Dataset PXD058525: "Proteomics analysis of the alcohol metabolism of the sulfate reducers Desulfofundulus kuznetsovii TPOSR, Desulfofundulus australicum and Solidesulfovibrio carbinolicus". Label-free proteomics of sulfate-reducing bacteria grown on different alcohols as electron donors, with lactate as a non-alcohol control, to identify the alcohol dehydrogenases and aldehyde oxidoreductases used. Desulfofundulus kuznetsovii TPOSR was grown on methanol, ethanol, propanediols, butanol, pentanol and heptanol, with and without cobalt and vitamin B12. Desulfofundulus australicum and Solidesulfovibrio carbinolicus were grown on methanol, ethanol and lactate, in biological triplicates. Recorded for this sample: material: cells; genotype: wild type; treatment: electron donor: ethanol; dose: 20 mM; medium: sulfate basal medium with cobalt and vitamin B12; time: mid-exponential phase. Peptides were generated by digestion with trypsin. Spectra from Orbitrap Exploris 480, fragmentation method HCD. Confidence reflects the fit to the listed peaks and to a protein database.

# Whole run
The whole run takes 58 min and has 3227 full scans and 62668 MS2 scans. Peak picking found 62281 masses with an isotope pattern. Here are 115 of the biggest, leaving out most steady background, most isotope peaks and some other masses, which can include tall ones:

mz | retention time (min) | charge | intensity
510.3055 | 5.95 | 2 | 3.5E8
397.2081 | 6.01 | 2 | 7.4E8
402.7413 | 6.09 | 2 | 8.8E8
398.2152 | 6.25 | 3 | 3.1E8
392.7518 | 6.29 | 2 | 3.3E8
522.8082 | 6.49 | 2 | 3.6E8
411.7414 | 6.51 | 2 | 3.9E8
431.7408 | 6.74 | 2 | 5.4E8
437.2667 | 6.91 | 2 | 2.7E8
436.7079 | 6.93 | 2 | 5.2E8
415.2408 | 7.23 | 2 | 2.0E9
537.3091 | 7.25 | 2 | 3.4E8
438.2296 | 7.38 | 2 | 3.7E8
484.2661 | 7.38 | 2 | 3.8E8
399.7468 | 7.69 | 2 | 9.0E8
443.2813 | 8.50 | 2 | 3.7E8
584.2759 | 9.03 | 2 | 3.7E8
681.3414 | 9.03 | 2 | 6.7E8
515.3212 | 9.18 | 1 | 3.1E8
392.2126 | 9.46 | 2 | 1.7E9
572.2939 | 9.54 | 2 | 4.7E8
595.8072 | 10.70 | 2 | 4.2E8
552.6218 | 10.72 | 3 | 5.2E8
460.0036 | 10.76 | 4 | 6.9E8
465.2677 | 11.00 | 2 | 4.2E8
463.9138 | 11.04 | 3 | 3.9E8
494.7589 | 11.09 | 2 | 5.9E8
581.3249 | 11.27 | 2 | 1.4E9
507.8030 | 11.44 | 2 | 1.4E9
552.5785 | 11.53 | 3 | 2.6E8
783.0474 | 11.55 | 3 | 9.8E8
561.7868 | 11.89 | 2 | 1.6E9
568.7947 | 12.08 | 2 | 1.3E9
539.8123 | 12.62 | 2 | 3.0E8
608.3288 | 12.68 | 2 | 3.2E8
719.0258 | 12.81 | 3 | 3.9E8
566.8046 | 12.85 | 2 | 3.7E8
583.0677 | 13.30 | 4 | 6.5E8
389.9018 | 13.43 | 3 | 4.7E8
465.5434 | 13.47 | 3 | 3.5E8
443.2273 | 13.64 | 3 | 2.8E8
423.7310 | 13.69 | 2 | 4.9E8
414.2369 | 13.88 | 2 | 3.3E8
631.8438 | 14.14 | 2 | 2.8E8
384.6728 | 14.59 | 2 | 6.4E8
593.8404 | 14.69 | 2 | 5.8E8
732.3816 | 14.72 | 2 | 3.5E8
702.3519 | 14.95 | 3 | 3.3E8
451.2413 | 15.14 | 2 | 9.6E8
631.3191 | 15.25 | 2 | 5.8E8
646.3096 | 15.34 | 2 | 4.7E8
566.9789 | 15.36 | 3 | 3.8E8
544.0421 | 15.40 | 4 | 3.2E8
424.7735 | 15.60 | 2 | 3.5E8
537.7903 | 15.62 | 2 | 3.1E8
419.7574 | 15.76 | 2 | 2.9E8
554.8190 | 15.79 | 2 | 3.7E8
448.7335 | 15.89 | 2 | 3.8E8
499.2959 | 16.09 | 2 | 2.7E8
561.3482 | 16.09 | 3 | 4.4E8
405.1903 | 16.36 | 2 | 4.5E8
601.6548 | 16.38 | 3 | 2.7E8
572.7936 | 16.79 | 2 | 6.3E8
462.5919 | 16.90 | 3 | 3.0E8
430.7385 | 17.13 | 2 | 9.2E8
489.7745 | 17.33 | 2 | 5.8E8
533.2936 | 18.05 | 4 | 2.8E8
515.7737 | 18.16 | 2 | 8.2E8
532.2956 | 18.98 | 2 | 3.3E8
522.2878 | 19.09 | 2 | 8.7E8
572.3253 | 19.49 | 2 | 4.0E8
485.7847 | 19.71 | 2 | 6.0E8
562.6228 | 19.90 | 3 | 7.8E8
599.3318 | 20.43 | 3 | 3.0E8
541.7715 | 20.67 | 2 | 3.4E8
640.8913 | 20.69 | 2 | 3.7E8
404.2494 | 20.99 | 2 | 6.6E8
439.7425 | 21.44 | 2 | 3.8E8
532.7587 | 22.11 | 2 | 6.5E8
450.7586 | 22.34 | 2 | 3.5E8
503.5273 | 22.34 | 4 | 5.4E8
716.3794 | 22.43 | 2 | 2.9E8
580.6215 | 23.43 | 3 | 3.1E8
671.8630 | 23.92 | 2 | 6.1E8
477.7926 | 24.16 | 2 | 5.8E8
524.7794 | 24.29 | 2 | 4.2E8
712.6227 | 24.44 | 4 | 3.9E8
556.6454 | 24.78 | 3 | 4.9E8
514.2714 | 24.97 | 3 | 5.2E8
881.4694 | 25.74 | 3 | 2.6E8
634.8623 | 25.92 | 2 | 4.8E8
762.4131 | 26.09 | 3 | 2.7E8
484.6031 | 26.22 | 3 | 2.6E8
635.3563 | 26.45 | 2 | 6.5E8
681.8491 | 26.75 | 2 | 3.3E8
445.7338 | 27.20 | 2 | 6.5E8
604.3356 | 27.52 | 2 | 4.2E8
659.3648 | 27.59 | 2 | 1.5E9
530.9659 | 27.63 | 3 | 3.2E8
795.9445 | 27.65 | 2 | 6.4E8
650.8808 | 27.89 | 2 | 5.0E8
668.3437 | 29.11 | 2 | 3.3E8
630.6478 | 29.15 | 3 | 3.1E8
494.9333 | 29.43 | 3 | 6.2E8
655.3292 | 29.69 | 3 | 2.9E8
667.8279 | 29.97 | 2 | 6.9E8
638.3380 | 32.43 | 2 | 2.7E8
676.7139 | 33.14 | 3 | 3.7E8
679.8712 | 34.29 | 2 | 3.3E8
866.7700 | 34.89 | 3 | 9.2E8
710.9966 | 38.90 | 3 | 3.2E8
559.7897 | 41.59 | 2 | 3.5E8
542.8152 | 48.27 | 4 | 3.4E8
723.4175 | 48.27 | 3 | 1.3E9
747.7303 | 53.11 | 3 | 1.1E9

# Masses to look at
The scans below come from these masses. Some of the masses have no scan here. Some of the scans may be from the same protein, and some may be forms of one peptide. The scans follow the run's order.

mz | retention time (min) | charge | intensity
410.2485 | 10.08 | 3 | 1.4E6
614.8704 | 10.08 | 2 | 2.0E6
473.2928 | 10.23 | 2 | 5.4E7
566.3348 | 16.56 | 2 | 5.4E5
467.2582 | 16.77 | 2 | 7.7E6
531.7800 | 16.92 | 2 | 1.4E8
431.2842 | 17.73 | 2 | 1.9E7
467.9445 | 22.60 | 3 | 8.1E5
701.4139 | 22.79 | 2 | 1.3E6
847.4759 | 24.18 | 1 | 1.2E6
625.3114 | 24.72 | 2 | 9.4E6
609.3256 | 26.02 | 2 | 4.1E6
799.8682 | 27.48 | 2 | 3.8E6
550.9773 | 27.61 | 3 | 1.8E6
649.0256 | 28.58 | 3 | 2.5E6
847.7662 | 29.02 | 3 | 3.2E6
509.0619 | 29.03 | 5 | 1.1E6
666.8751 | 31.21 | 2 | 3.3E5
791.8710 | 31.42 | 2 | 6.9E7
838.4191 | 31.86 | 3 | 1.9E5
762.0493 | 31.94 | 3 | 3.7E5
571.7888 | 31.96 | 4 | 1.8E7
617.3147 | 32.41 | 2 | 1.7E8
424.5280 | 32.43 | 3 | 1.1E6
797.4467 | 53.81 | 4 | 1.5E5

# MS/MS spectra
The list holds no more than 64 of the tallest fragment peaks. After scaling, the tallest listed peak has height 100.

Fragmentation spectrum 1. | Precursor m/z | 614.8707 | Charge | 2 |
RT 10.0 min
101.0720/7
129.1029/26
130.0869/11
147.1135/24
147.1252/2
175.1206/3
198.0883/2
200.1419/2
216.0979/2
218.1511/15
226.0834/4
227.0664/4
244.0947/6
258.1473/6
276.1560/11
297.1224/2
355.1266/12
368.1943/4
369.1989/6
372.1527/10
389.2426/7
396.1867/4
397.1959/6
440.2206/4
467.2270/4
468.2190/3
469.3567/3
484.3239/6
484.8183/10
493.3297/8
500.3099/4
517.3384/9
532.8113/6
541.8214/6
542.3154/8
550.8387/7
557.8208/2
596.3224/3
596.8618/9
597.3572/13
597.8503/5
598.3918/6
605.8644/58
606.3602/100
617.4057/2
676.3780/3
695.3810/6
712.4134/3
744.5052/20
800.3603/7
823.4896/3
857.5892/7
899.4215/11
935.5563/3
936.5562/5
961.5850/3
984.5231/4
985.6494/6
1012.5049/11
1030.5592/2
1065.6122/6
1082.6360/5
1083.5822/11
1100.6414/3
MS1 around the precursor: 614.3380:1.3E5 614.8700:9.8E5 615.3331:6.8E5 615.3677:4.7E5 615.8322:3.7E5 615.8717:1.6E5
Peak assignments: y1 +K 147.1135, y2 +E 276.1560, y3 +L 389.2426, y4 +K 517.3384, y6 +KV 744.5052, y7 +I 857.5892, y8 +Q 985.6494, y8 2+ 493.3297, y9 2+ +D 550.8387, b2 +QD 244.0947, b3 +Q 372.1527, b6 +IKV 712.4134, b9 +KLE 1082.6360, b9 2+ 541.8214, y1-H2O 129.1029, y1-NH3 130.0869, y2-H2O 258.1473, y4-NH3 500.3099, y5-H2O 598.3918, y8-H2O 2+ 484.3239, y8-NH3 2+ 484.8183, b2-H2O 226.0834, b2-NH3 227.0664, b3-NH3 355.1266, b4-H2O 467.2270, b4-NH3 468.2190, b6-NH3 695.3810, b7-NH3 823.4896, b8-H2O 935.5563, b8-NH3 936.5562, b9-NH3 1065.6122, b9-H2O 2+ 532.8113, a1 101.0720, a2 216.0979, precursor-H2O 2+ 605.8644, precursor-NH3 2+ 606.3602, int(IKVK) 469.3567
Putative peptide: QDQIKVKLEK (secure)
Source protein: ATP synthase subunit delta (atpH, A0A4V0YR96, Solidesulfovibrio carbinolicus)

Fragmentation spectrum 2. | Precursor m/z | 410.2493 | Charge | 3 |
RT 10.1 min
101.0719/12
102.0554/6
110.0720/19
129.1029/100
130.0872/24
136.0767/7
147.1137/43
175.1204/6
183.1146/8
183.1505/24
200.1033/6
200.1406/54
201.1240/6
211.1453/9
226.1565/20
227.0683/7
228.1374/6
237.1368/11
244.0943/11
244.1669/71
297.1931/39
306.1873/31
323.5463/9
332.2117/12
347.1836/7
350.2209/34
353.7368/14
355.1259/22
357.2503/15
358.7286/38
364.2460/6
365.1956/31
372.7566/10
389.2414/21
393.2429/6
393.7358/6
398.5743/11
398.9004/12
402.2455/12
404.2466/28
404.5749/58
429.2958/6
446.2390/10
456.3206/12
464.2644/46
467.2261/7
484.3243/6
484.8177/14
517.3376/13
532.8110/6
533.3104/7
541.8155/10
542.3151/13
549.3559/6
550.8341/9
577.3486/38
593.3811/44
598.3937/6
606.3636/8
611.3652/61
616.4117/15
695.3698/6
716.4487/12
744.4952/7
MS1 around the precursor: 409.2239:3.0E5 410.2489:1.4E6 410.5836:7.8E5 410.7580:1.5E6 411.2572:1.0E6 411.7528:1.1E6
Same neutral mass as scan 1, in a different charge state and at about the same time. The peaks in common include scan 1's b2, b9 2+, y1, y3, y4, y6 and y9 2+.
Peak assignments: y1 +K 147.1137, y3 +LE 389.2414, y4 +K 517.3376, y5 +V 616.4117, y6 +K 744.4952, y6 2+ 372.7566, y7 2+ +I 429.2958, y9 2+ +DQ 550.8341, b2 +QD 244.0943, b9 2+ 541.8155, y1-H2O 129.1029, y1-NH3 130.0872, y5-H2O 598.3937, y6-NH3 2+ 364.2460, y8-H2O 2+ 484.3243, y8-NH3 2+ 484.8177, b2-NH3 227.0683, b3-NH3 355.1259, b4-H2O 467.2261, b6-NH3 695.3698, b9-H2O 2+ 532.8110, b9-NH3 2+ 533.3104, a1 101.0719, precursor-H2O 3+ 404.2466, precursor-NH3 3+ 404.5749, imm E 102.0554, b9 2+ M+1 542.3151
Putative peptide: QDQIKVKLEK (secure)
Source protein: ATP synthase subunit delta (atpH, A0A4V0YR96, Solidesulfovibrio carbinolicus)

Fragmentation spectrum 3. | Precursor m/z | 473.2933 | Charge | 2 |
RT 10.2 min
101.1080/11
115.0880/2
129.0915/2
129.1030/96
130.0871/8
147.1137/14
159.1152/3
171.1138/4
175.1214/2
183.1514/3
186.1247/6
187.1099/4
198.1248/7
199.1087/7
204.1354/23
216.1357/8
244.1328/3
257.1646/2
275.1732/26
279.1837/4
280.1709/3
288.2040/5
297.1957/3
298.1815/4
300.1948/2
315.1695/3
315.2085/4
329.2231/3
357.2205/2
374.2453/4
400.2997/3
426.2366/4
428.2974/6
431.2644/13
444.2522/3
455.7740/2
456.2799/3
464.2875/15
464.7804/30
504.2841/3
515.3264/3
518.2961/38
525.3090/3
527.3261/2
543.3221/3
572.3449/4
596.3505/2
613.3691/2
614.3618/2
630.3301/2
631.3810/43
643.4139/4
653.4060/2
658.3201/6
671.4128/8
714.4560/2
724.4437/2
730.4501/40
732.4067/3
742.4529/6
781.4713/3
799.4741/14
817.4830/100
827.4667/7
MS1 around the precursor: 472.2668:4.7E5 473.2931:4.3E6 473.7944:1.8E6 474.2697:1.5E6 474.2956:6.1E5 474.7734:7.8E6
Peak assignments: y1 +K 147.1137, y2 +G 204.1354, y3 +A 275.1732, y4 +V 374.2453, y5 +G 431.2644, y6 +S 518.2961, y7 +L 631.3810, y8 +V 730.4501, y9 +S 817.4830, b2 +KS 216.1357, b3 +V 315.2085, b5 +LS 515.3264, b6 +G 572.3449, b7 +V 671.4128, b8 +A 742.4529, b9 +G 799.4741, y1-H2O 129.1030, y1-NH3 130.0871, y2-H2O 186.1247, y2-NH3 187.1099, y3-H2O 257.1646, y7-H2O 613.3691, b2-H2O 198.1248, b2-NH3 199.1087, b3-H2O 297.1957, b3-NH3 298.1815, b7-H2O 653.4060, b8-H2O 724.4437, a1 101.1080, a7 643.4139, a8 714.4560, precursor-H2O 2+ 464.2875, precursor-NH3 2+ 464.7804, int(VA) 171.1138, int(SGV) 244.1328, int(SVL) 300.1948, int(SGVA) 315.1695
Putative peptide: KSVLSGVAGK (secure)
Source protein: ATP synthase subunit delta (atpH, A0A4V0YR96, Solidesulfovibrio carbinolicus)

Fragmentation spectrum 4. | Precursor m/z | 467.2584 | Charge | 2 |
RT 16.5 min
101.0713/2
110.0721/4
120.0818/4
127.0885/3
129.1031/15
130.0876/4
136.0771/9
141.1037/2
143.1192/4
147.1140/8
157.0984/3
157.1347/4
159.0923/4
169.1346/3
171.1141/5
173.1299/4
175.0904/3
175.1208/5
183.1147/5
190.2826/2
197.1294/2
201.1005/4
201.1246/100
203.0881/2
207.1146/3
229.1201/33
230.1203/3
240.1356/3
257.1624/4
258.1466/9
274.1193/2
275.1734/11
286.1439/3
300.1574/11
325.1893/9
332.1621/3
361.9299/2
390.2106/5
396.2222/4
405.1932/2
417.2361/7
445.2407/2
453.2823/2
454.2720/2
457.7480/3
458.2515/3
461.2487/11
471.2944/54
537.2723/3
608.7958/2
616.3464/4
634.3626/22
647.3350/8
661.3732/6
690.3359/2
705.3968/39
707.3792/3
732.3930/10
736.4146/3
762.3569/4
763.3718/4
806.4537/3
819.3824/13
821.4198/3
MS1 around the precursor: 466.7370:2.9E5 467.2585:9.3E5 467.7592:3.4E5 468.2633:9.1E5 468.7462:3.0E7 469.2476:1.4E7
Peak assignments: y1 +K 147.1140, y2 +Q 275.1734, y4 +PV 471.2944, y5 +Y 634.3626, y6 +A 705.3968, b2 +DL 229.1201, b3 +A 300.1574, y1-H2O 129.1031, y1-NH3 130.0876, y2-H2O 257.1624, y2-NH3 258.1466, y4-H2O 453.2823, y4-NH3 454.2720, a2 201.1246, precursor-H2O 2+ 458.2515, int(PV-CO) 169.1346, int(PV) 197.1294, int(PVQ) 325.1893, int(AYP) 332.1621, imm Q 101.0713, imm Y 136.0771
Putative peptide: DLAYPVQK (probable)
Source protein: Small ribosomal subunit protein bS6 (rpsF, A0A4P6HLX1, Solidesulfovibrio carbinolicus)

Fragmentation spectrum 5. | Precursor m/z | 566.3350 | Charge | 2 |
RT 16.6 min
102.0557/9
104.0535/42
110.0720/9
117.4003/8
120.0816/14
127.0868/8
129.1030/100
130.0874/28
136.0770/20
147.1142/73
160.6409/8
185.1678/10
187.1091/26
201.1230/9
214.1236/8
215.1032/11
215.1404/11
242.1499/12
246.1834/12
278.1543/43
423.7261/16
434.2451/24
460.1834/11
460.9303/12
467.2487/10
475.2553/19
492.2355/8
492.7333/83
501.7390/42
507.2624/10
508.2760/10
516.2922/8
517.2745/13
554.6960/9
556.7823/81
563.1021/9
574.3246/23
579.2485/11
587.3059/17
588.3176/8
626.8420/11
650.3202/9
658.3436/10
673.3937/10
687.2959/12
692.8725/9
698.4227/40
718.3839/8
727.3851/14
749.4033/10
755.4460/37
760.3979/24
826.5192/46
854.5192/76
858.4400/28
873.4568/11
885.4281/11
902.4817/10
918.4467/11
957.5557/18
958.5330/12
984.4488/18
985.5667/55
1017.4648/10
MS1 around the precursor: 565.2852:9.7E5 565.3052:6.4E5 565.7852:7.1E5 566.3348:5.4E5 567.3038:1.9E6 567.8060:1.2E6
Peak assignments: y1 +K 147.1142, y2 +M 278.1543, y4 +GV 434.2451, y6 +TD 650.3202, b6 698.4227, b7 +G 755.4460, b8 +V 854.5192, b9 +M 985.5667, y1-H2O 129.1030, y1-NH3 130.0874, y8-NH3 902.4817, a2 185.1678, a8 826.5192, a9 957.5557, imm M 104.0535
Putative peptide: IVRITDGVMK (favoured)
Source protein: Small ribosomal subunit protein bS6 (rpsF, A0A4P6HLX1, Solidesulfovibrio carbinolicus), if the peptide is right

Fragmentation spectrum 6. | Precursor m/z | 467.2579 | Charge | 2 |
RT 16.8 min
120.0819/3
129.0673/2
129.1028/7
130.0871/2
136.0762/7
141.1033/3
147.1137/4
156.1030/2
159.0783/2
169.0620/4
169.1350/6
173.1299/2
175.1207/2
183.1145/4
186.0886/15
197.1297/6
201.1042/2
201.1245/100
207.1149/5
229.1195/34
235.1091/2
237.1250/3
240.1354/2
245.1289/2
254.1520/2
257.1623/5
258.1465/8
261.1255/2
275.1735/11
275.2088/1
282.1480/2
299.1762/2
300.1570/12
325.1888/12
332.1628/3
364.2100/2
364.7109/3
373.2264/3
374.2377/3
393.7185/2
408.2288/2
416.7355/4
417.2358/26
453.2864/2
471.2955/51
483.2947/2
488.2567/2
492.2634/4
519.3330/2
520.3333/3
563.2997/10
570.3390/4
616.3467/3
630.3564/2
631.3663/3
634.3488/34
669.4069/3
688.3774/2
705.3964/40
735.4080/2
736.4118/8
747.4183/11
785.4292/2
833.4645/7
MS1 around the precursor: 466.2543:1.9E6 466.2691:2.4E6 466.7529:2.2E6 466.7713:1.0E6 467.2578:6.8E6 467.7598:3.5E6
Same precursor as scan 4 and at about the same time. The peaks in common include scan 4's b2, b3, y1, y2, y4 and y6.
Peak assignments: y1 +K 147.1137, y2 +Q 275.1735, y3 +V 374.2377, y4 +P 471.2955, y6 +AY 705.3964, b2 +DL 229.1195, b3 +A 300.1570, y1-H2O 129.1028, y1-NH3 130.0871, y2-H2O 257.1623, y2-NH3 258.1465, y4-H2O 453.2864, b3-H2O 282.1480, a2 201.1245, int(PV-CO) 169.1350, int(PV) 197.1297, int(AY-CO) 207.1149, int(AY) 235.1091, int(YP) 261.1255, int(PVQ) 325.1888, int(AYP) 332.1628, int(YPVQ) 488.2567, imm Y 136.0762
Putative peptide: DLAYPVQK (probable)
Source protein: Small ribosomal subunit protein bS6 (rpsF, A0A4P6HLX1, Solidesulfovibrio carbinolicus)

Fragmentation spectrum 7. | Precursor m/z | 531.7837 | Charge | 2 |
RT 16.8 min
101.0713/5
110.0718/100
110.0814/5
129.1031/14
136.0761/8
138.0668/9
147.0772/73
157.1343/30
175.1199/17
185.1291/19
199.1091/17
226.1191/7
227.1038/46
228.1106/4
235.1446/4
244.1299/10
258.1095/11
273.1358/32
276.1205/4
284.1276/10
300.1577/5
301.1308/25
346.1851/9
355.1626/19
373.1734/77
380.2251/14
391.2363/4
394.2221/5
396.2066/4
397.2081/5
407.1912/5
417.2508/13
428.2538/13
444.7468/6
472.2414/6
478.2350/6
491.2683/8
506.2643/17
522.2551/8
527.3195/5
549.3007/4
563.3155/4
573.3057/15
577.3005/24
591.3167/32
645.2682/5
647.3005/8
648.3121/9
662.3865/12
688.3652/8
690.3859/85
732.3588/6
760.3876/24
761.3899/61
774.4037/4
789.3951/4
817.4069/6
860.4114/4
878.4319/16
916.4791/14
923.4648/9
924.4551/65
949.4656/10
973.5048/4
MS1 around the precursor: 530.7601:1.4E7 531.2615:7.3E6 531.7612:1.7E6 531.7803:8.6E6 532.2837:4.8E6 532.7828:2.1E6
Peak assignments: y2 +GA 147.0772, y3 +E 276.1205, y4 +P 373.1734, y5 +V 472.2414, y8 +DKY 878.4319, y9 +A 949.4656, b2 +LA 185.1291, b3 +D 300.1577, b4 +K 428.2538, b5 +Y 591.3167, b6 +V 690.3859, b7 2+ +P 394.2221, b8 +E 916.4791, b9 +G 973.5048, y3-H2O 258.1095, y4-H2O 355.1626, y8-H2O 860.4114, b5-H2O 573.3057, a2 157.1343, a6 662.3865, int(PE-CO) 199.1091, int(PE) 227.1038, int(DK) 244.1299, int(PEG) 284.1276, int(KYV) 391.2363, int(DKY) 407.1912, int(ADKY) 478.2350, int(DKYV) 506.2643, imm Y 136.0761
Putative peptide: LADKYVPEGA (probable)
Source protein: Small ribosomal subunit protein bS6 (rpsF, A0A4P6HLX1, Solidesulfovibrio carbinolicus)

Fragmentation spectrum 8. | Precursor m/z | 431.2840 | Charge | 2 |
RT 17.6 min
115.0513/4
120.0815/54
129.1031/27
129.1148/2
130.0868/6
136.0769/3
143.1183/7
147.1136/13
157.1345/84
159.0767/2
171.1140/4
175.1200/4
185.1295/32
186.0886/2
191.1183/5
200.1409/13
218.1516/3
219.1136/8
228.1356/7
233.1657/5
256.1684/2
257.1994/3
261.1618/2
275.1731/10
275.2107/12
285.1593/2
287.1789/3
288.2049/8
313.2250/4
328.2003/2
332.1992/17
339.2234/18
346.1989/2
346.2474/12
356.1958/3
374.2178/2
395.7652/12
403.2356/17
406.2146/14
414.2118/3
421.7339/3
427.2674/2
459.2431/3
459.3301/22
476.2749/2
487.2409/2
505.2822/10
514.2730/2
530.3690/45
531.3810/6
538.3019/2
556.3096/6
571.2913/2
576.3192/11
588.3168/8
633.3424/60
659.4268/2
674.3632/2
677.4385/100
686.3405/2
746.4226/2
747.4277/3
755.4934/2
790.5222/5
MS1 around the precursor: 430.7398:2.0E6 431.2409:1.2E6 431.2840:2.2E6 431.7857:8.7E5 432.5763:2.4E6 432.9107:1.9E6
Peak assignments: y1 +K 147.1136, y2 +K 275.2107, y3 +A 346.2474, y4 +L 459.3301, y5 +A 530.3690, y6 +F 677.4385, y6 2+ 339.2234, y7 +L 790.5222, y7 2+ 395.7652, b2 +AL 185.1295, b3 +F 332.1992, b4 +A 403.2356, y1-H2O 129.1031, y1-NH3 130.0868, y2-H2O 257.1994, a2 157.1345, int(FA-CO) 191.1183, int(AK) 200.1409, int(FA) 219.1136, int(LF-CO) 233.1657, int(ALA) 256.1684, int(LF) 261.1618, int(LAK) 313.2250, imm F 120.0815
Putative peptide: ALFALAKK (secure)
Source protein: ATP synthase subunit delta (atpH, A0A4V0YR96, Solidesulfovibrio carbinolicus)
Apparently also in the isolation window: GGLGAVMGAK [z=2] - b2 115.0513, y2 218.1516, b3 228.1356, y3 275.1731, b4 285.1593, b5 356.1958, y4 406.2146, y5 505.2822, y6 576.3192, y7 633.3424, y8 746.4226

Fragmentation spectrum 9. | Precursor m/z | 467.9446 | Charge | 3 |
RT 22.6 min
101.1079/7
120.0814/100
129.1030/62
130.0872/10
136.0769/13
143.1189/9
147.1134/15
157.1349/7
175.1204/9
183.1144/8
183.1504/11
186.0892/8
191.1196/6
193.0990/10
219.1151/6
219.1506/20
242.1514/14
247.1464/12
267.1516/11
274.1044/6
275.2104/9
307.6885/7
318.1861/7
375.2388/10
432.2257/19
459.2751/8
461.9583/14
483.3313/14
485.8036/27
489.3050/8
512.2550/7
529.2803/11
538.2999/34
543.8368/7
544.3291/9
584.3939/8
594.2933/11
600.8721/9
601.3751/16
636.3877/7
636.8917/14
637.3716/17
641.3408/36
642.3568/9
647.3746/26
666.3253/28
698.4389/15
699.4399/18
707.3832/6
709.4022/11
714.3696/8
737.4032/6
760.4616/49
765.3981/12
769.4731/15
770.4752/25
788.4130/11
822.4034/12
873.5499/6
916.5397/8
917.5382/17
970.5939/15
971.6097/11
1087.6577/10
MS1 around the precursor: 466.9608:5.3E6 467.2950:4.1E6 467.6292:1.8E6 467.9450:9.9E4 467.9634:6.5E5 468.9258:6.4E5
Peak assignments: y1 +K 147.1134, y2 +K 275.2104, y4 +DV 489.3050, y6 +SA 647.3746, y7 +I 760.4616, y8 +I 873.5499, y9 +P 970.5939, y9 2+ 485.8036, b2 +VF 247.1464, b3 +A 318.1861, b4 +N 432.2257, b5 +P 529.2803, b6 +I 642.3568, y1-H2O 129.1030, y1-NH3 130.0872, b5-NH3 512.2550, a2 219.1506, int(SAD) 274.1044, imm K 101.1079, imm F 120.0814
Putative peptide: VFANPIISADVKK (secure)
Source protein: ATP synthase subunit delta (atpH, A0A4V0YR96, Solidesulfovibrio carbinolicus)
Apparently also in the isolation window: HVGLSGDVVYTVR [z=3] - y1 175.1204, y3 375.2388, y4 538.2999, y5 637.3716, b7 666.3253, b8 765.3981

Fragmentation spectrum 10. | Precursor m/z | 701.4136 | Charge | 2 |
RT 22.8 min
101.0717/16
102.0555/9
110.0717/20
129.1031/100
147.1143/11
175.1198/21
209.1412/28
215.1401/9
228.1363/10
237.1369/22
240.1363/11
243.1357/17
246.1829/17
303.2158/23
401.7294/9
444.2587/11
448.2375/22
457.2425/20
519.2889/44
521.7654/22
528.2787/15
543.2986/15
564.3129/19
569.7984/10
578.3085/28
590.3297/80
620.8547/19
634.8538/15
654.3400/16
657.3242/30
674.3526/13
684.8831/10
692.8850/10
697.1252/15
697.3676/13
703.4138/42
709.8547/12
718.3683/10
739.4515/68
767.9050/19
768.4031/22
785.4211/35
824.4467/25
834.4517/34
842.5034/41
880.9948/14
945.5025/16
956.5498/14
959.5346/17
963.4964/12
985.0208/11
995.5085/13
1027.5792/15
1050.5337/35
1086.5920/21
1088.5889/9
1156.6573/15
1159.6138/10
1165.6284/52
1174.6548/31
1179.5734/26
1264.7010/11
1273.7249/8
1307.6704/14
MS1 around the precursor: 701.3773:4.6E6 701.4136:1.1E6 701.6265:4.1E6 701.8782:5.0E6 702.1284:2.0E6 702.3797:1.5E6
Peak assignments: y1 +K 147.1143, y2 +V 246.1829, y8 842.5034, y9 +N 956.5498, y10 +A 1027.5792, y11 +F 1174.6548, y12 +V 1273.7249, y1-H2O 129.1031, b5-NH3 543.2986
Putative peptide: KVFANPIISADVK (probable)
Source protein: ATP synthase subunit delta (atpH, A0A4V0YR96, Solidesulfovibrio carbinolicus)

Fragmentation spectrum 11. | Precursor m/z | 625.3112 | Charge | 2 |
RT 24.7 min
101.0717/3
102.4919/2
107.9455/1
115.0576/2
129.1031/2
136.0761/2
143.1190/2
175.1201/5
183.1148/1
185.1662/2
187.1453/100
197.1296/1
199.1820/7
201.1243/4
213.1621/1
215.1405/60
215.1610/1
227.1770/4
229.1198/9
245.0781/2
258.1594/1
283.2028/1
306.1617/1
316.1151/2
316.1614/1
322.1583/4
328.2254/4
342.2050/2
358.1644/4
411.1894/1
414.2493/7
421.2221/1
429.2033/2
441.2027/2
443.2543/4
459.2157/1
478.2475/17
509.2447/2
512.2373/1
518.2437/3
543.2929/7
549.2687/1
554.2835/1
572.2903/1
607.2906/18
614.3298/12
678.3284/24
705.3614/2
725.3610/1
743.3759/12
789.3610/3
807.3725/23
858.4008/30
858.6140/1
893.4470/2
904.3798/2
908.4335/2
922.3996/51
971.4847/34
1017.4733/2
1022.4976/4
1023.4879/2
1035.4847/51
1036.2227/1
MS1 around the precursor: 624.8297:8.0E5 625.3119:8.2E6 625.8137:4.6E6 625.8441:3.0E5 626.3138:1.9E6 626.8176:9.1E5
Peak assignments: y1 +R 175.1201, y2 +M[Oxidation] 322.1583, y3 +V 421.2221, y4 +G 478.2475, y5 +E 607.2906, y6 +A 678.3284, y7 +E 807.3725, y8 +D 922.3996, y9 +L 1035.4847, y9 2+ 518.2437, b2 +TL 215.1405, b3 +L 328.2254, b4 +D 443.2543, y2-CH4SO 258.1594, y4-CH4SO 414.2493, y5-CH4SO 543.2929, y6-CH4SO 614.3298, y7-CH4SO 743.3759, y7-H2O 789.3610, y8-CH4SO 858.4008, y9-CH4SO 971.4847, y9-H2O 1017.4733, y9-H2O 2+ 509.2447, b2-H2O 197.1296, b5-H2O 554.2835, a2 187.1453, int(LL-CO) 199.1820, int(LD-CO) 201.1243, int(LL) 227.1770, int(LD) 229.1198, int(DE) 245.0781, int(DEA) 316.1151, int(LLD) 342.2050, int(LDE) 358.1644, int(LDEA) 429.2033
Putative peptide: TLLDEAEGVM[Oxidation]R (secure)
Source protein: ATP synthase subunit delta (atpH, A0A4V0YR96, Solidesulfovibrio carbinolicus)

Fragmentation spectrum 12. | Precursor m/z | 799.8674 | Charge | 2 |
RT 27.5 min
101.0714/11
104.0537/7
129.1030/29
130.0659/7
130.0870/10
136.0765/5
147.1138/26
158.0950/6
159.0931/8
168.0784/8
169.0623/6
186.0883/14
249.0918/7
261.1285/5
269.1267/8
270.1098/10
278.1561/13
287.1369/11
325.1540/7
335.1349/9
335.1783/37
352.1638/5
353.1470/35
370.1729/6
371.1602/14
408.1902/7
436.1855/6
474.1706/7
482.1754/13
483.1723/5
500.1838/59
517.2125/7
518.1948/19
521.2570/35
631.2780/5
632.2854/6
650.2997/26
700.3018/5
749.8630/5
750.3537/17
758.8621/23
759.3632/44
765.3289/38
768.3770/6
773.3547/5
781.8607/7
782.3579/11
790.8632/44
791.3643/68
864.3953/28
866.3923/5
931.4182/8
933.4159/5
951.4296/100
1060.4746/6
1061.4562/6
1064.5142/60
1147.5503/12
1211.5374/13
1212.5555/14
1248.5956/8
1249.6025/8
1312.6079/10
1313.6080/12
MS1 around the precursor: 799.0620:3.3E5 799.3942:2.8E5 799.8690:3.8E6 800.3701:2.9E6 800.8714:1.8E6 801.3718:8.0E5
Peak assignments: y1 +K 147.1138, y2 +M 278.1561, y3 +G 335.1783, y4 +W 521.2570, y5 +E 650.2997, y6 +D 765.3289, y7 +V 864.3953, y8 +S 951.4296, y9 +L 1064.5142, y11 +TM[Oxidation] 1312.6079, b2 +QG 186.0883, b3 +T 287.1369, y1-H2O 129.1030, y1-NH3 130.0870, y2-NH3 261.1285, y5-H2O 632.2854, y8-H2O 933.4159, y10-CH4SO 1147.5503, y11-CH4SO 1248.5956, b2-H2O 168.0784, b2-NH3 169.0623, b3-H2O 269.1267, b3-NH3 270.1098, b4-H2O 370.1729, b4-NH3 371.1602, b5-H2O 517.2125, b5-NH3 518.1948, b6-NH3 631.2780, b9-H2O 931.4182, b10-H2O 1060.4746, b10-NH3 1061.4562, a1 101.0714, a2 158.0950, precursor-H2O 2+ 790.8632, int(TM[Oxidation]) 249.0918, imm M 104.0537, imm W 159.0931, precursor-H2O 2+ M+1 791.3643, y11-CH4SO M+1 1249.6025, y11 M+1 1313.6080
Putative peptide: QGTTM[Oxidation]LSVDEWGMK (secure)
Source protein: Small ribosomal subunit protein bS6 (rpsF, A0A4P6HLX1, Solidesulfovibrio carbinolicus)

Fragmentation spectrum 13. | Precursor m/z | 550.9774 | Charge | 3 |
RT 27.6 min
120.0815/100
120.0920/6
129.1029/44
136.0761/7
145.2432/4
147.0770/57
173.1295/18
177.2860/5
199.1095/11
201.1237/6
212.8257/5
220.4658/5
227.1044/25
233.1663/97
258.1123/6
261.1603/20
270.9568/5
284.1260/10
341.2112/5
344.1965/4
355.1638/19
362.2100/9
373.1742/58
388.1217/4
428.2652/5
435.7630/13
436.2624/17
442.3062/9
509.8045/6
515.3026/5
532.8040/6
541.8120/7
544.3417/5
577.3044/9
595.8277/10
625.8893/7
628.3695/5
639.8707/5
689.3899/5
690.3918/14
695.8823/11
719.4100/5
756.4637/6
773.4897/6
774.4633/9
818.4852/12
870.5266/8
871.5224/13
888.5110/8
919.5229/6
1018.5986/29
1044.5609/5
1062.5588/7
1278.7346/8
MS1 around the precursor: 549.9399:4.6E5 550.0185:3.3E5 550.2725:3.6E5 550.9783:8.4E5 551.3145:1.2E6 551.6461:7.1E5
Compared with scan 7, this peptide measures about 588.36 Da heavier. Shared peaks include that scan's y2 and y4. Shifted by that mass: that scan's b2 to 773.4897 (b7 here), b3 to 888.5110 (b8 here), b6 to 1278.7346 (b11 here).
Peak assignments: y2 +GA 147.0770, y4 +PE 373.1742, y10 1062.5588, y11 2+ +K 595.8277, y13 2+ +TV 695.8823, b2 +FI 261.1603, b3 +T 362.2100, b7 773.4897, b8 +D 888.5110, b11 +KYV 1278.7346, b11 2+ 639.8707, y3-H2O 258.1123, y4-H2O 355.1638, b3-H2O 344.1965, b7-NH3 756.4637, b8-H2O 2+ 435.7630, a2 233.1663, int(TV-CO) 173.1295, int(PE-CO) 199.1095, int(TV) 201.1237, int(PE) 227.1044, int(PEG) 284.1260, int(ITVK) 442.3062, imm F 120.0815, imm Y 136.0761
Putative peptide: FITVKLADKYVPEGA (secure)
Source protein: Small ribosomal subunit protein bS6 (rpsF, A0A4P6HLX1, Solidesulfovibrio carbinolicus)

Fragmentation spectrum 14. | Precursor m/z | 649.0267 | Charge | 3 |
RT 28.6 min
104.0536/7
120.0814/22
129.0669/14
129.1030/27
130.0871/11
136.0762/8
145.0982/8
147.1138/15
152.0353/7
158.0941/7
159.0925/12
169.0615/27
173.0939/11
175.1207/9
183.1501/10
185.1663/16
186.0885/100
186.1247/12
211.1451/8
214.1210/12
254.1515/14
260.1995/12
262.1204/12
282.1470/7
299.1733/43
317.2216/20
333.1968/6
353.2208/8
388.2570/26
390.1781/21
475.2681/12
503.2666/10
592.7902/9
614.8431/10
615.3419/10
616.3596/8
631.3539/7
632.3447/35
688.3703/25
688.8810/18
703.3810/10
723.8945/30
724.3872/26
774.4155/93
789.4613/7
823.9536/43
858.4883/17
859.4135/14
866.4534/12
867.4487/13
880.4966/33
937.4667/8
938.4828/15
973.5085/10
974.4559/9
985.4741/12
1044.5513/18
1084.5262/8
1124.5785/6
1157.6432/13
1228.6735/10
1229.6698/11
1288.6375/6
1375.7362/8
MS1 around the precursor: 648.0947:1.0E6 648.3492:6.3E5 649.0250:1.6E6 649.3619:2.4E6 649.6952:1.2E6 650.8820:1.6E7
Peak assignments: y1 +K 147.1138, y2 +I 260.1995, y3 +Q 388.2570, y5 +QD 631.3539, y7 +AR 858.4883, y8 +D 973.5085, y9 +A 1044.5513, y10 +L 1157.6432, y11 +A 1228.6735, y11 2+ 614.8431, y12 +F 1375.7362, y12 2+ 688.3703, y13 2+ +A 723.8945, y14 2+ +T 774.4155, y15 2+ +V 823.9536, y16 2+ +L 880.4966, b2 +GQ 186.0885, b3 +L 299.1733, y1-H2O 129.1030, y1-NH3 130.0871, b2-NH3 169.0615, b3-NH3 282.1470, a2 158.0941, int(TA-CO) 145.0982, int(TA) 173.0939, imm F 120.0814, y11 2+ M+1 615.3419, y11 M+1 1229.6698
Putative peptide: GQLVTAFALADARQDQIK (secure)
Source protein: ATP synthase subunit delta (atpH, A0A4V0YR96, Solidesulfovibrio carbinolicus)

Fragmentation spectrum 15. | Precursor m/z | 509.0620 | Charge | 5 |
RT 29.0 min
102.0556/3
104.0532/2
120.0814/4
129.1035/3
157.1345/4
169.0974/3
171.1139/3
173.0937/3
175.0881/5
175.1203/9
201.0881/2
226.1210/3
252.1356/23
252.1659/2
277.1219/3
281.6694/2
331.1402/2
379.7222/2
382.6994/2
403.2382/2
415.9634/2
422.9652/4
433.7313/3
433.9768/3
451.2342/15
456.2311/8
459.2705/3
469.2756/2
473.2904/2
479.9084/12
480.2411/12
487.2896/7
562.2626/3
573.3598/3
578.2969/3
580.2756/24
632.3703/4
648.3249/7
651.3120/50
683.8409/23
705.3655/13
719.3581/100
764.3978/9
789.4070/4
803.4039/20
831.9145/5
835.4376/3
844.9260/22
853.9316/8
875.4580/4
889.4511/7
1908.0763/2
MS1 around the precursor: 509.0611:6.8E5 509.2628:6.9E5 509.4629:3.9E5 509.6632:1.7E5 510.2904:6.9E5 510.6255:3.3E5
Peak assignments: y1 +R 175.1203, y3 +FE 451.2342, y3 2+ 226.1210, y4 +E 580.2756, y5 +A 651.3120, y6 +I 764.3978, y6 2+ 382.6994, y7 +A 835.4376, b10 2+ 648.3249, b11 2+ +A 683.8409, b11 3+ 456.2311, b12 2+ +A 719.3581, b12 3+ 479.9084, b14 2+ +PA 803.4039, b15 2+ +T 853.9316, b16 2+ +A 889.4511, y4-H2O 562.2626, b15-H2O 2+ 844.9260, int(AP) 169.0974, int(AT) 173.0937, int(AE) 201.0881, int(FE) 277.1219, imm E 102.0556, imm F 120.0814, b12 3+ M+1 480.2411
Putative peptide: TRGHYTRFEFAAPATAIAEFER (probable)
Source protein: Small ribosomal subunit protein bS6 (rpsF, A0A4P6HLX1, Solidesulfovibrio carbinolicus)

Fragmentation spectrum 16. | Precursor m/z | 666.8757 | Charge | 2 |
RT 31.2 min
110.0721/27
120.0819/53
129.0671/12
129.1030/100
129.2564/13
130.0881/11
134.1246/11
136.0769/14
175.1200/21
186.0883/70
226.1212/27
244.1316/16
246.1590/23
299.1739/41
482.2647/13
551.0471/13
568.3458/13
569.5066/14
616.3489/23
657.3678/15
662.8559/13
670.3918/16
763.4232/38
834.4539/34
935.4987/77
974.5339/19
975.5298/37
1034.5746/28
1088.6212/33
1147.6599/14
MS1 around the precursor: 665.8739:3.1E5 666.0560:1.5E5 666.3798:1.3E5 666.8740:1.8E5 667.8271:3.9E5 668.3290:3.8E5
Relative to scan 14, this peptide measures about 612.32 Da lighter. Recurring here: scan 14's b2 and b3. Shifted by that mass: that scan's y7 to 246.1590 (y2 here), y11 to 616.3489 (y6 here), y12 to 763.4232 (y7 here).
Peak assignments: y1 +R 175.1200, y2 +A 246.1590, y6 616.3489, y7 +F 763.4232, y8 +A 834.4539, y9 +T 935.4987, y10 +V 1034.5746, y11 +L 1147.6599, b2 +GQ 186.0883, b3 +L 299.1739, b5-NH3 482.2647, imm F 120.0819
Putative peptide: GQLVTAFALADAR (probable)
Source protein: ATP synthase subunit delta (atpH, A0A4V0YR96, Solidesulfovibrio carbinolicus)

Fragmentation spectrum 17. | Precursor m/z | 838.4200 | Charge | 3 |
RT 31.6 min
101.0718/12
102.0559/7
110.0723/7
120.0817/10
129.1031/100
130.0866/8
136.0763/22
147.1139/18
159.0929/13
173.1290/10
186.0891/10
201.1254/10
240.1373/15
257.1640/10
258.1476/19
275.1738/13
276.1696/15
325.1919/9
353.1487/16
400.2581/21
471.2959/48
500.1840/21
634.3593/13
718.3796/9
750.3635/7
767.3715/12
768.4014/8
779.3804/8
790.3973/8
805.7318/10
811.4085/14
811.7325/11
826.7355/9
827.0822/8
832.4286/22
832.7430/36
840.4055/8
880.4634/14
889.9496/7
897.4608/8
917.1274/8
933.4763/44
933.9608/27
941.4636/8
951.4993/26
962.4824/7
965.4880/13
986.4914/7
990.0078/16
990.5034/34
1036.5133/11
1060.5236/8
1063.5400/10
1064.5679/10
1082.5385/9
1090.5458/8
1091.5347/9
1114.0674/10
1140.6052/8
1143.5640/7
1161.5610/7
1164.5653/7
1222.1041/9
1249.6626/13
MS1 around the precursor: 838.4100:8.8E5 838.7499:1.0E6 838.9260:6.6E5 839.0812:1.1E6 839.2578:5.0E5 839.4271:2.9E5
Compared with scan 4, the neutral mass is about 1579.74 Da heavier. The peaks in common include that scan's y1, y2, y4 and y5.
Peak assignments: y1 +K 147.1139, y2 +Q 275.1738, y4 +PV 471.2959, y5 +Y 634.3593, y11 1249.6626, y12 2+ +W 718.3796, y14 2+ +DE 840.4055, y15 2+ +V 889.9496, y16 2+ +S 933.4763, y17 2+ +L 990.0078, y20 2+ +TTM[Oxidation] 1164.5653, b2 +QG 186.0891, y1-H2O 129.1031, y1-NH3 130.0866, y2-H2O 257.1640, y2-NH3 258.1476, a1 101.0718, precursor-NH3 3+ 832.7430, int(PVQ) 325.1919, imm E 102.0559, imm Y 136.0763, imm W 159.0929, y17 2+ M+1 990.5034
Putative peptide: QGTTM[Oxidation]LSVDEWGMKDLAYPVQK (probable)
Source protein: Small ribosomal subunit protein bS6 (rpsF, A0A4P6HLX1, Solidesulfovibrio carbinolicus)

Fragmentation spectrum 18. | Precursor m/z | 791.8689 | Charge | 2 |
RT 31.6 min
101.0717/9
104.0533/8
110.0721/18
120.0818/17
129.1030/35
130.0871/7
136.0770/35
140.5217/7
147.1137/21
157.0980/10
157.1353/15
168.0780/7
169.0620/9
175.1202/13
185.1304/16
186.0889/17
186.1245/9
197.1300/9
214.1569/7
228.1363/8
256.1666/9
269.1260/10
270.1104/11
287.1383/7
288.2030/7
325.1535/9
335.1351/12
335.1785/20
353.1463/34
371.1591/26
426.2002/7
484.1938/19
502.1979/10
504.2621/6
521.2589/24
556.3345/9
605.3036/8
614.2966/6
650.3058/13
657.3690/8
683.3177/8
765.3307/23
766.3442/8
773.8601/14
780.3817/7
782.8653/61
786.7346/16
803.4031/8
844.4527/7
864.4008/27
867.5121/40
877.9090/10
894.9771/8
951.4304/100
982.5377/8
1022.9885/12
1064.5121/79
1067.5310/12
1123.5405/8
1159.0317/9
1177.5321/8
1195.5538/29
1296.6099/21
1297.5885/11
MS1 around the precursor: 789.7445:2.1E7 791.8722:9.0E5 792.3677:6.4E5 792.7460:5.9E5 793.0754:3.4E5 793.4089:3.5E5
Against scan 12, this peptide measures about 16.00 Da lighter. Shared peaks include that scan's y1, y3, y4, y5, y6, y7, y8 and y9. Moved by the same mass: that scan's y11 to 1296.6099.
Peak assignments: y1 +K 147.1137, y3 +GM 335.1785, y4 +W 521.2589, y5 +E 650.3058, y6 +D 765.3307, y7 +V 864.4008, y8 +S 951.4304, y9 +L 1064.5121, y10 +M 1195.5538, y11 +T 1296.6099, b2 +QG 186.0889, b3 +T 287.1383, y1-H2O 129.1030, y1-NH3 130.0871, b2-H2O 168.0780, b2-NH3 169.0620, b3-H2O 269.1260, b3-NH3 270.1104, b4-NH3 371.1591, b5-NH3 502.1979, b6-H2O 614.2966, a1 101.0717, precursor-H2O 2+ 782.8653, imm M 104.0533
Putative peptide: QGTTMLSVDEWGMK (secure)
Source protein: Small ribosomal subunit protein bS6 (rpsF, A0A4P6HLX1, Solidesulfovibrio carbinolicus)

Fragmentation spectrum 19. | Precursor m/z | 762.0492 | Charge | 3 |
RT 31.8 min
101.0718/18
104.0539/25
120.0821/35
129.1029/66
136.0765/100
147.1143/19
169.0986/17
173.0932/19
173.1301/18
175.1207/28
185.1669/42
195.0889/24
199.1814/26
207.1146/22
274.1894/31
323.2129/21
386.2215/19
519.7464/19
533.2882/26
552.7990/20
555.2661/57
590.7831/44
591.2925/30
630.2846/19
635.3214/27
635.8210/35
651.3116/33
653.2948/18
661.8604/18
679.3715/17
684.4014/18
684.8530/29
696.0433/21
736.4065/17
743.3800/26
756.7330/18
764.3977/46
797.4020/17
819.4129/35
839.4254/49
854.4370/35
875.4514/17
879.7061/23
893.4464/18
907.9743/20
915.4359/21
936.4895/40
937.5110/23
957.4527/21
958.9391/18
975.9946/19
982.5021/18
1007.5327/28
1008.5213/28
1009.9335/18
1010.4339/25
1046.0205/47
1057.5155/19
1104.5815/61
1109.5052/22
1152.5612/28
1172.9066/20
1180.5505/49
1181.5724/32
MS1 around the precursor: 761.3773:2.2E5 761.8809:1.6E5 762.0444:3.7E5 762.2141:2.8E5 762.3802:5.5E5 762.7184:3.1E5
Compared with scan 15, the neutral mass is about 257.15 Da lighter. The peaks in common include that scan's y1, y5 and y6. Moved by the same mass, divided by the ion's charge: that scan's b10 2+ to 519.7464 (b8 2+ here), b11 2+ to 555.2661 (b9 2+ here), b12 2+ to 590.7831 (b10 2+ here).
Peak assignments: y1 +R 175.1207, y5 651.3116, y6 +I 764.3977, y8 +TA 936.4895, y9 +A 1007.5327, y10 +P 1104.5815, y10 2+ 552.7990, b2 +GH 195.0889, b8 2+ 519.7464, b9 +A 1109.5052, b9 2+ 555.2661, b10 +A 1180.5505, b10 2+ 590.7831, a10 1152.5612, imm F 120.0821, imm Y 136.0765
Putative peptide: GHYTRFEFAAPATAIAEFER (probable)
Source protein: Small ribosomal subunit protein bS6 (rpsF, A0A4P6HLX1, Solidesulfovibrio carbinolicus)

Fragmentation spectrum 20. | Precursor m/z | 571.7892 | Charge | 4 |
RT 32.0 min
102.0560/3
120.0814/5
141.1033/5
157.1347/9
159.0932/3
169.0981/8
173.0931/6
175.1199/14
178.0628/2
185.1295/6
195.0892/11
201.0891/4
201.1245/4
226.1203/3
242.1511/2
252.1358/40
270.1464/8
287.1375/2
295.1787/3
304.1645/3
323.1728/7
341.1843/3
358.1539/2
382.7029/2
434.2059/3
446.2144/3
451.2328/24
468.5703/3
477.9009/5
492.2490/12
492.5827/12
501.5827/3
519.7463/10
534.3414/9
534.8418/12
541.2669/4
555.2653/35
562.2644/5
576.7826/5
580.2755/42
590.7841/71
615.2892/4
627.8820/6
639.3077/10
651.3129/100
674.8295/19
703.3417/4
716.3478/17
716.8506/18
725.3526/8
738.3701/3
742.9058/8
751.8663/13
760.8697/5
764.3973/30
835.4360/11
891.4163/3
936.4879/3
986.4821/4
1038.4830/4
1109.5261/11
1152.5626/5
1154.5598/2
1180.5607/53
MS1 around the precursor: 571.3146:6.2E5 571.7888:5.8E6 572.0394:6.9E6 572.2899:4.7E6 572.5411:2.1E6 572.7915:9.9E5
The same neutral mass as scan 19, at another charge and at about the same time. Recurring here: scan 19's b9, b9 2+, b10, b10 2+, y1, y5, y6 and y8.
Peak assignments: y1 +R 175.1199, y2 +E 304.1645, y3 +F 451.2328, y3 2+ 226.1203, y4 +E 580.2755, y5 +A 651.3129, y6 +I 764.3973, y6 2+ 382.7029, y7 +A 835.4360, y8 +T 936.4879, b2 +GH 195.0892, b3 +Y 358.1539, b7 891.4163, b7 2+ 446.2144, b8 +F 1038.4830, b8 2+ 519.7463, b9 +A 1109.5261, b9 2+ 555.2653, b10 +A 1180.5607, b10 2+ 590.7841, b11 2+ +P 639.3077, b12 2+ +A 674.8295, b13 2+ +T 725.3526, b14 2+ +A 760.8697, y2-NH3 287.1375, y3-NH3 434.2059, y4-H2O 562.2644, b13-H2O 2+ 716.3478, b14-H2O 2+ 751.8663, a10 1152.5626, int(AP-CO) 141.1033, int(AI-CO) 157.1347, int(AP) 169.0981, int(AT) 173.0931, int(AI) 185.1295, int(AE) 201.0891, int(PAT-H2O) 252.1358, int(PAT) 270.1464, int(APAT) 341.1843, imm E 102.0560, imm F 120.0814, b13-H2O 2+ M+1 716.8506
Putative peptide: GHYTRFEFAAPATAIAEFER (secure)
Source protein: Small ribosomal subunit protein bS6 (rpsF, A0A4P6HLX1, Solidesulfovibrio carbinolicus)

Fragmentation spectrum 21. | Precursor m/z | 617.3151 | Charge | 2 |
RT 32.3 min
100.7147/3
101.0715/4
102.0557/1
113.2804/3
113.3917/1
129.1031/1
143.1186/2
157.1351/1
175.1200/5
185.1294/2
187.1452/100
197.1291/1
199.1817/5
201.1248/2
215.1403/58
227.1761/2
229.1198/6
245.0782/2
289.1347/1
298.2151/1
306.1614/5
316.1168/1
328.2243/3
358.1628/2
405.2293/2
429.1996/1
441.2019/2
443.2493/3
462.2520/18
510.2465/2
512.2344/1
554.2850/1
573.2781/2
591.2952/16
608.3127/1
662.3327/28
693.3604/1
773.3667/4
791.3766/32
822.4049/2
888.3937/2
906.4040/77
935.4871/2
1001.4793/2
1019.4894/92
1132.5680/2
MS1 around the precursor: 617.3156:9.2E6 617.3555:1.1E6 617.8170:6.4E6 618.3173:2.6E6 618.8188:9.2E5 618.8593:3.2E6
Relative to scan 11, the neutral mass is about 15.99 Da lighter. Recurring here: that scan's b2, b3, b4 and y1. Moved by the same mass: that scan's y2 to 306.1614, y3 to 405.2293, y4 to 462.2520, y5 to 591.2952, y6 to 662.3327.
Peak assignments: y1 +R 175.1200, y2 +M 306.1614, y3 +V 405.2293, y4 +G 462.2520, y5 +E 591.2952, y6 +A 662.3327, y7 +E 791.3766, y8 +D 906.4040, y9 +L 1019.4894, y9 2+ 510.2465, y10 +L 1132.5680, b2 +TL 215.1403, b3 +L 328.2243, b4 +D 443.2493, y2-NH3 289.1347, y7-H2O 773.3667, y8-H2O 888.3937, y9-H2O 1001.4793, b2-H2O 197.1291, b5-H2O 554.2850, a2 187.1452, precursor-H2O 2+ 608.3127, int(LL-CO) 199.1817, int(LD-CO) 201.1248, int(LL) 227.1761, int(LD) 229.1198, int(DE) 245.0782, int(DEA) 316.1168, int(LDE) 358.1628, int(LDEA) 429.1996, imm E 102.0557
Putative peptide: TLLDEAEGVMR (secure)
Source protein: ATP synthase subunit delta (atpH, A0A4V0YR96, Solidesulfovibrio carbinolicus)
Apparently also in the isolation window: LALLEADVNFK [z=2] - b2 185.1294, b3 298.2151, y6 693.3604, y7 822.4049, y8 935.4871

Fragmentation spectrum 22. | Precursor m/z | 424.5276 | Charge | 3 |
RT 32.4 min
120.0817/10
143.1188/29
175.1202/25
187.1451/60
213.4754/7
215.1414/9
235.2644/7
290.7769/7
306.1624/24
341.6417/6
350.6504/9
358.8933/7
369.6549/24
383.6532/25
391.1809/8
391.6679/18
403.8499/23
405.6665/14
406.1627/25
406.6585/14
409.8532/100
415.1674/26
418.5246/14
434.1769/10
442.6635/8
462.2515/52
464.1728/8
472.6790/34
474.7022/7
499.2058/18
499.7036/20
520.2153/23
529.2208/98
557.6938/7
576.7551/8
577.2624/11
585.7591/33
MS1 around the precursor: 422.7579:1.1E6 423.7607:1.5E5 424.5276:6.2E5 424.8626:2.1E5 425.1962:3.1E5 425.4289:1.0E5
Against scan 21, the neutral mass is about 37.95 Da heavier. The peaks in common include that scan's b2, y1, y2 and y4. Shifted by that mass, divided by the ion's charge: scan 21's y9 2+ to 529.2208.
Peak assignments: y1 +R 175.1202, y2 +M 306.1624, y4 +GV 462.2515, y7 2+ +E[Cation:Ca]AE 415.1674, y8 2+ +D 472.6790, y9 2+ +L 529.2208, y10 2+ +L 585.7591, b2 +TL 215.1414, y7-H2O 2+ 406.1627, y7-NH3 2+ 406.6585, y8-NH3 2+ 464.1728, y9-H2O 2+ 520.2153, y10-H2O 2+ 576.7551, a2 187.1451, precursor-H2O 3+ 418.5246
Putative peptide: TLLDEAEGVMR and a calcium ion in place of two protons (+37.947 Da), position not fixed by the fragments (probable)
Source protein: ATP synthase subunit delta (atpH, A0A4V0YR96, Solidesulfovibrio carbinolicus)

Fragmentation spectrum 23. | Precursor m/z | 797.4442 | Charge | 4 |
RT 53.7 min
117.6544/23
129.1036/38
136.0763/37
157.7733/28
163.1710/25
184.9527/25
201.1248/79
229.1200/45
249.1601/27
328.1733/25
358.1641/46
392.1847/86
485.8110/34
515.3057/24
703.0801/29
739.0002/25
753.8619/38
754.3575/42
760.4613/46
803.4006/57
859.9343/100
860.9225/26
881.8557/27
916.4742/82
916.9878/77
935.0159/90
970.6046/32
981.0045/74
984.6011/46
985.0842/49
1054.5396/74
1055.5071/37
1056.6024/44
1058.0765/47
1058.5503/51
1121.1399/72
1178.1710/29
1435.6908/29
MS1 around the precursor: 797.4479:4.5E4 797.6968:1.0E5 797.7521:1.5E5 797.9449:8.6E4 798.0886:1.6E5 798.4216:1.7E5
Against scan 9, this peptide measures about 1784.94 Da heavier. Shared peaks include that scan's y7, y9 and y9 2+.
Peak assignments: y7 760.4613, y9 +PI 970.6046, y9 2+ 485.8110, y18 2+ 984.6011, y20 2+ +GS 1056.6024, y21 2+ +E 1121.1399, b2 +DL 229.1200, b3 +E 358.1641, y1-H2O 129.1036, a2 201.1248
Putative peptide: DLEAFASVLEGSPDLLKVFANPIISADVKK (uncertain)
Source protein: ATP synthase subunit delta (atpH, A0A4V0YR96, Solidesulfovibrio carbinolicus), if the peptide is right

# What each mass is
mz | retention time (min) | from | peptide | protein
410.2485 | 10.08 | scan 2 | QDQIKVKLEK | atpH
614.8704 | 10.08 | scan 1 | QDQIKVKLEK | atpH
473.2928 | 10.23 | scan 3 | KSVLSGVAGK | atpH
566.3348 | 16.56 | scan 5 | IVRITDGVMK (uncertain) | rpsF, if the peptide is right
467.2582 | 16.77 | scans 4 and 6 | DLAYPVQK | rpsF
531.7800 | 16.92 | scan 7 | LADKYVPEGA | rpsF
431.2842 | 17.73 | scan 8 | ALFALAKK | atpH
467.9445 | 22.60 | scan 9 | VFANPIISADVKK | atpH
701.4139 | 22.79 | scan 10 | KVFANPIISADVK | atpH
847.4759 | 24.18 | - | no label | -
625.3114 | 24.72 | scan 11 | TLLDEAEGVM[Oxidation]R | atpH
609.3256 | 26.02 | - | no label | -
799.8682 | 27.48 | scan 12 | QGTTM[Oxidation]LSVDEWGMK | rpsF
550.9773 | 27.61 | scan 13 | FITVKLADKYVPEGA | rpsF
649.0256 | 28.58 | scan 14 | GQLVTAFALADARQDQIK | atpH
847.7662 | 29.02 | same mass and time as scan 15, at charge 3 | TRGHYTRFEFAAPATAIAEFER | rpsF
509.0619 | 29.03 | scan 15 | TRGHYTRFEFAAPATAIAEFER | rpsF
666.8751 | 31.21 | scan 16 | GQLVTAFALADAR | atpH
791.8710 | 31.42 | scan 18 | QGTTMLSVDEWGMK | rpsF
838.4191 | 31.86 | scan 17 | QGTTM[Oxidation]LSVDEWGMKDLAYPVQK | rpsF
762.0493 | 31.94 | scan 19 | GHYTRFEFAAPATAIAEFER | rpsF
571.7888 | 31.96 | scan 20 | GHYTRFEFAAPATAIAEFER | rpsF
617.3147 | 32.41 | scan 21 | TLLDEAEGVMR | atpH
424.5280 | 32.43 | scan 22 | TLLDEAEGVMR plus a calcium ion in place of two protons (+37.947 Da), site not determined | atpH
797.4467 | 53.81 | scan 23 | DLEAFASVLEGSPDLLKVFANPIISADVKK (uncertain) | atpH, if the peptide is right

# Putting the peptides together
- Scans 1, 2, 3, 8, 9, 10, 11, 14, 16, 21 and 22: 8 peptides of ATP synthase subunit delta (atpH, A0A4V0YR96, Solidesulfovibrio carbinolicus). These scans cover residues 13-20, 48-70 and 102-135 of its 183 residues. Scan 23 may belong here too.
- Scans 4, 6, 7, 12, 13, 15, 17, 18, 19 and 20: 7 peptides of Small ribosomal subunit protein bS6 (rpsF, A0A4P6HLX1, Solidesulfovibrio carbinolicus). These scans cover residues 33-54, 56-77 and 88-102 of its 102 residues. Scan 5 may belong here too.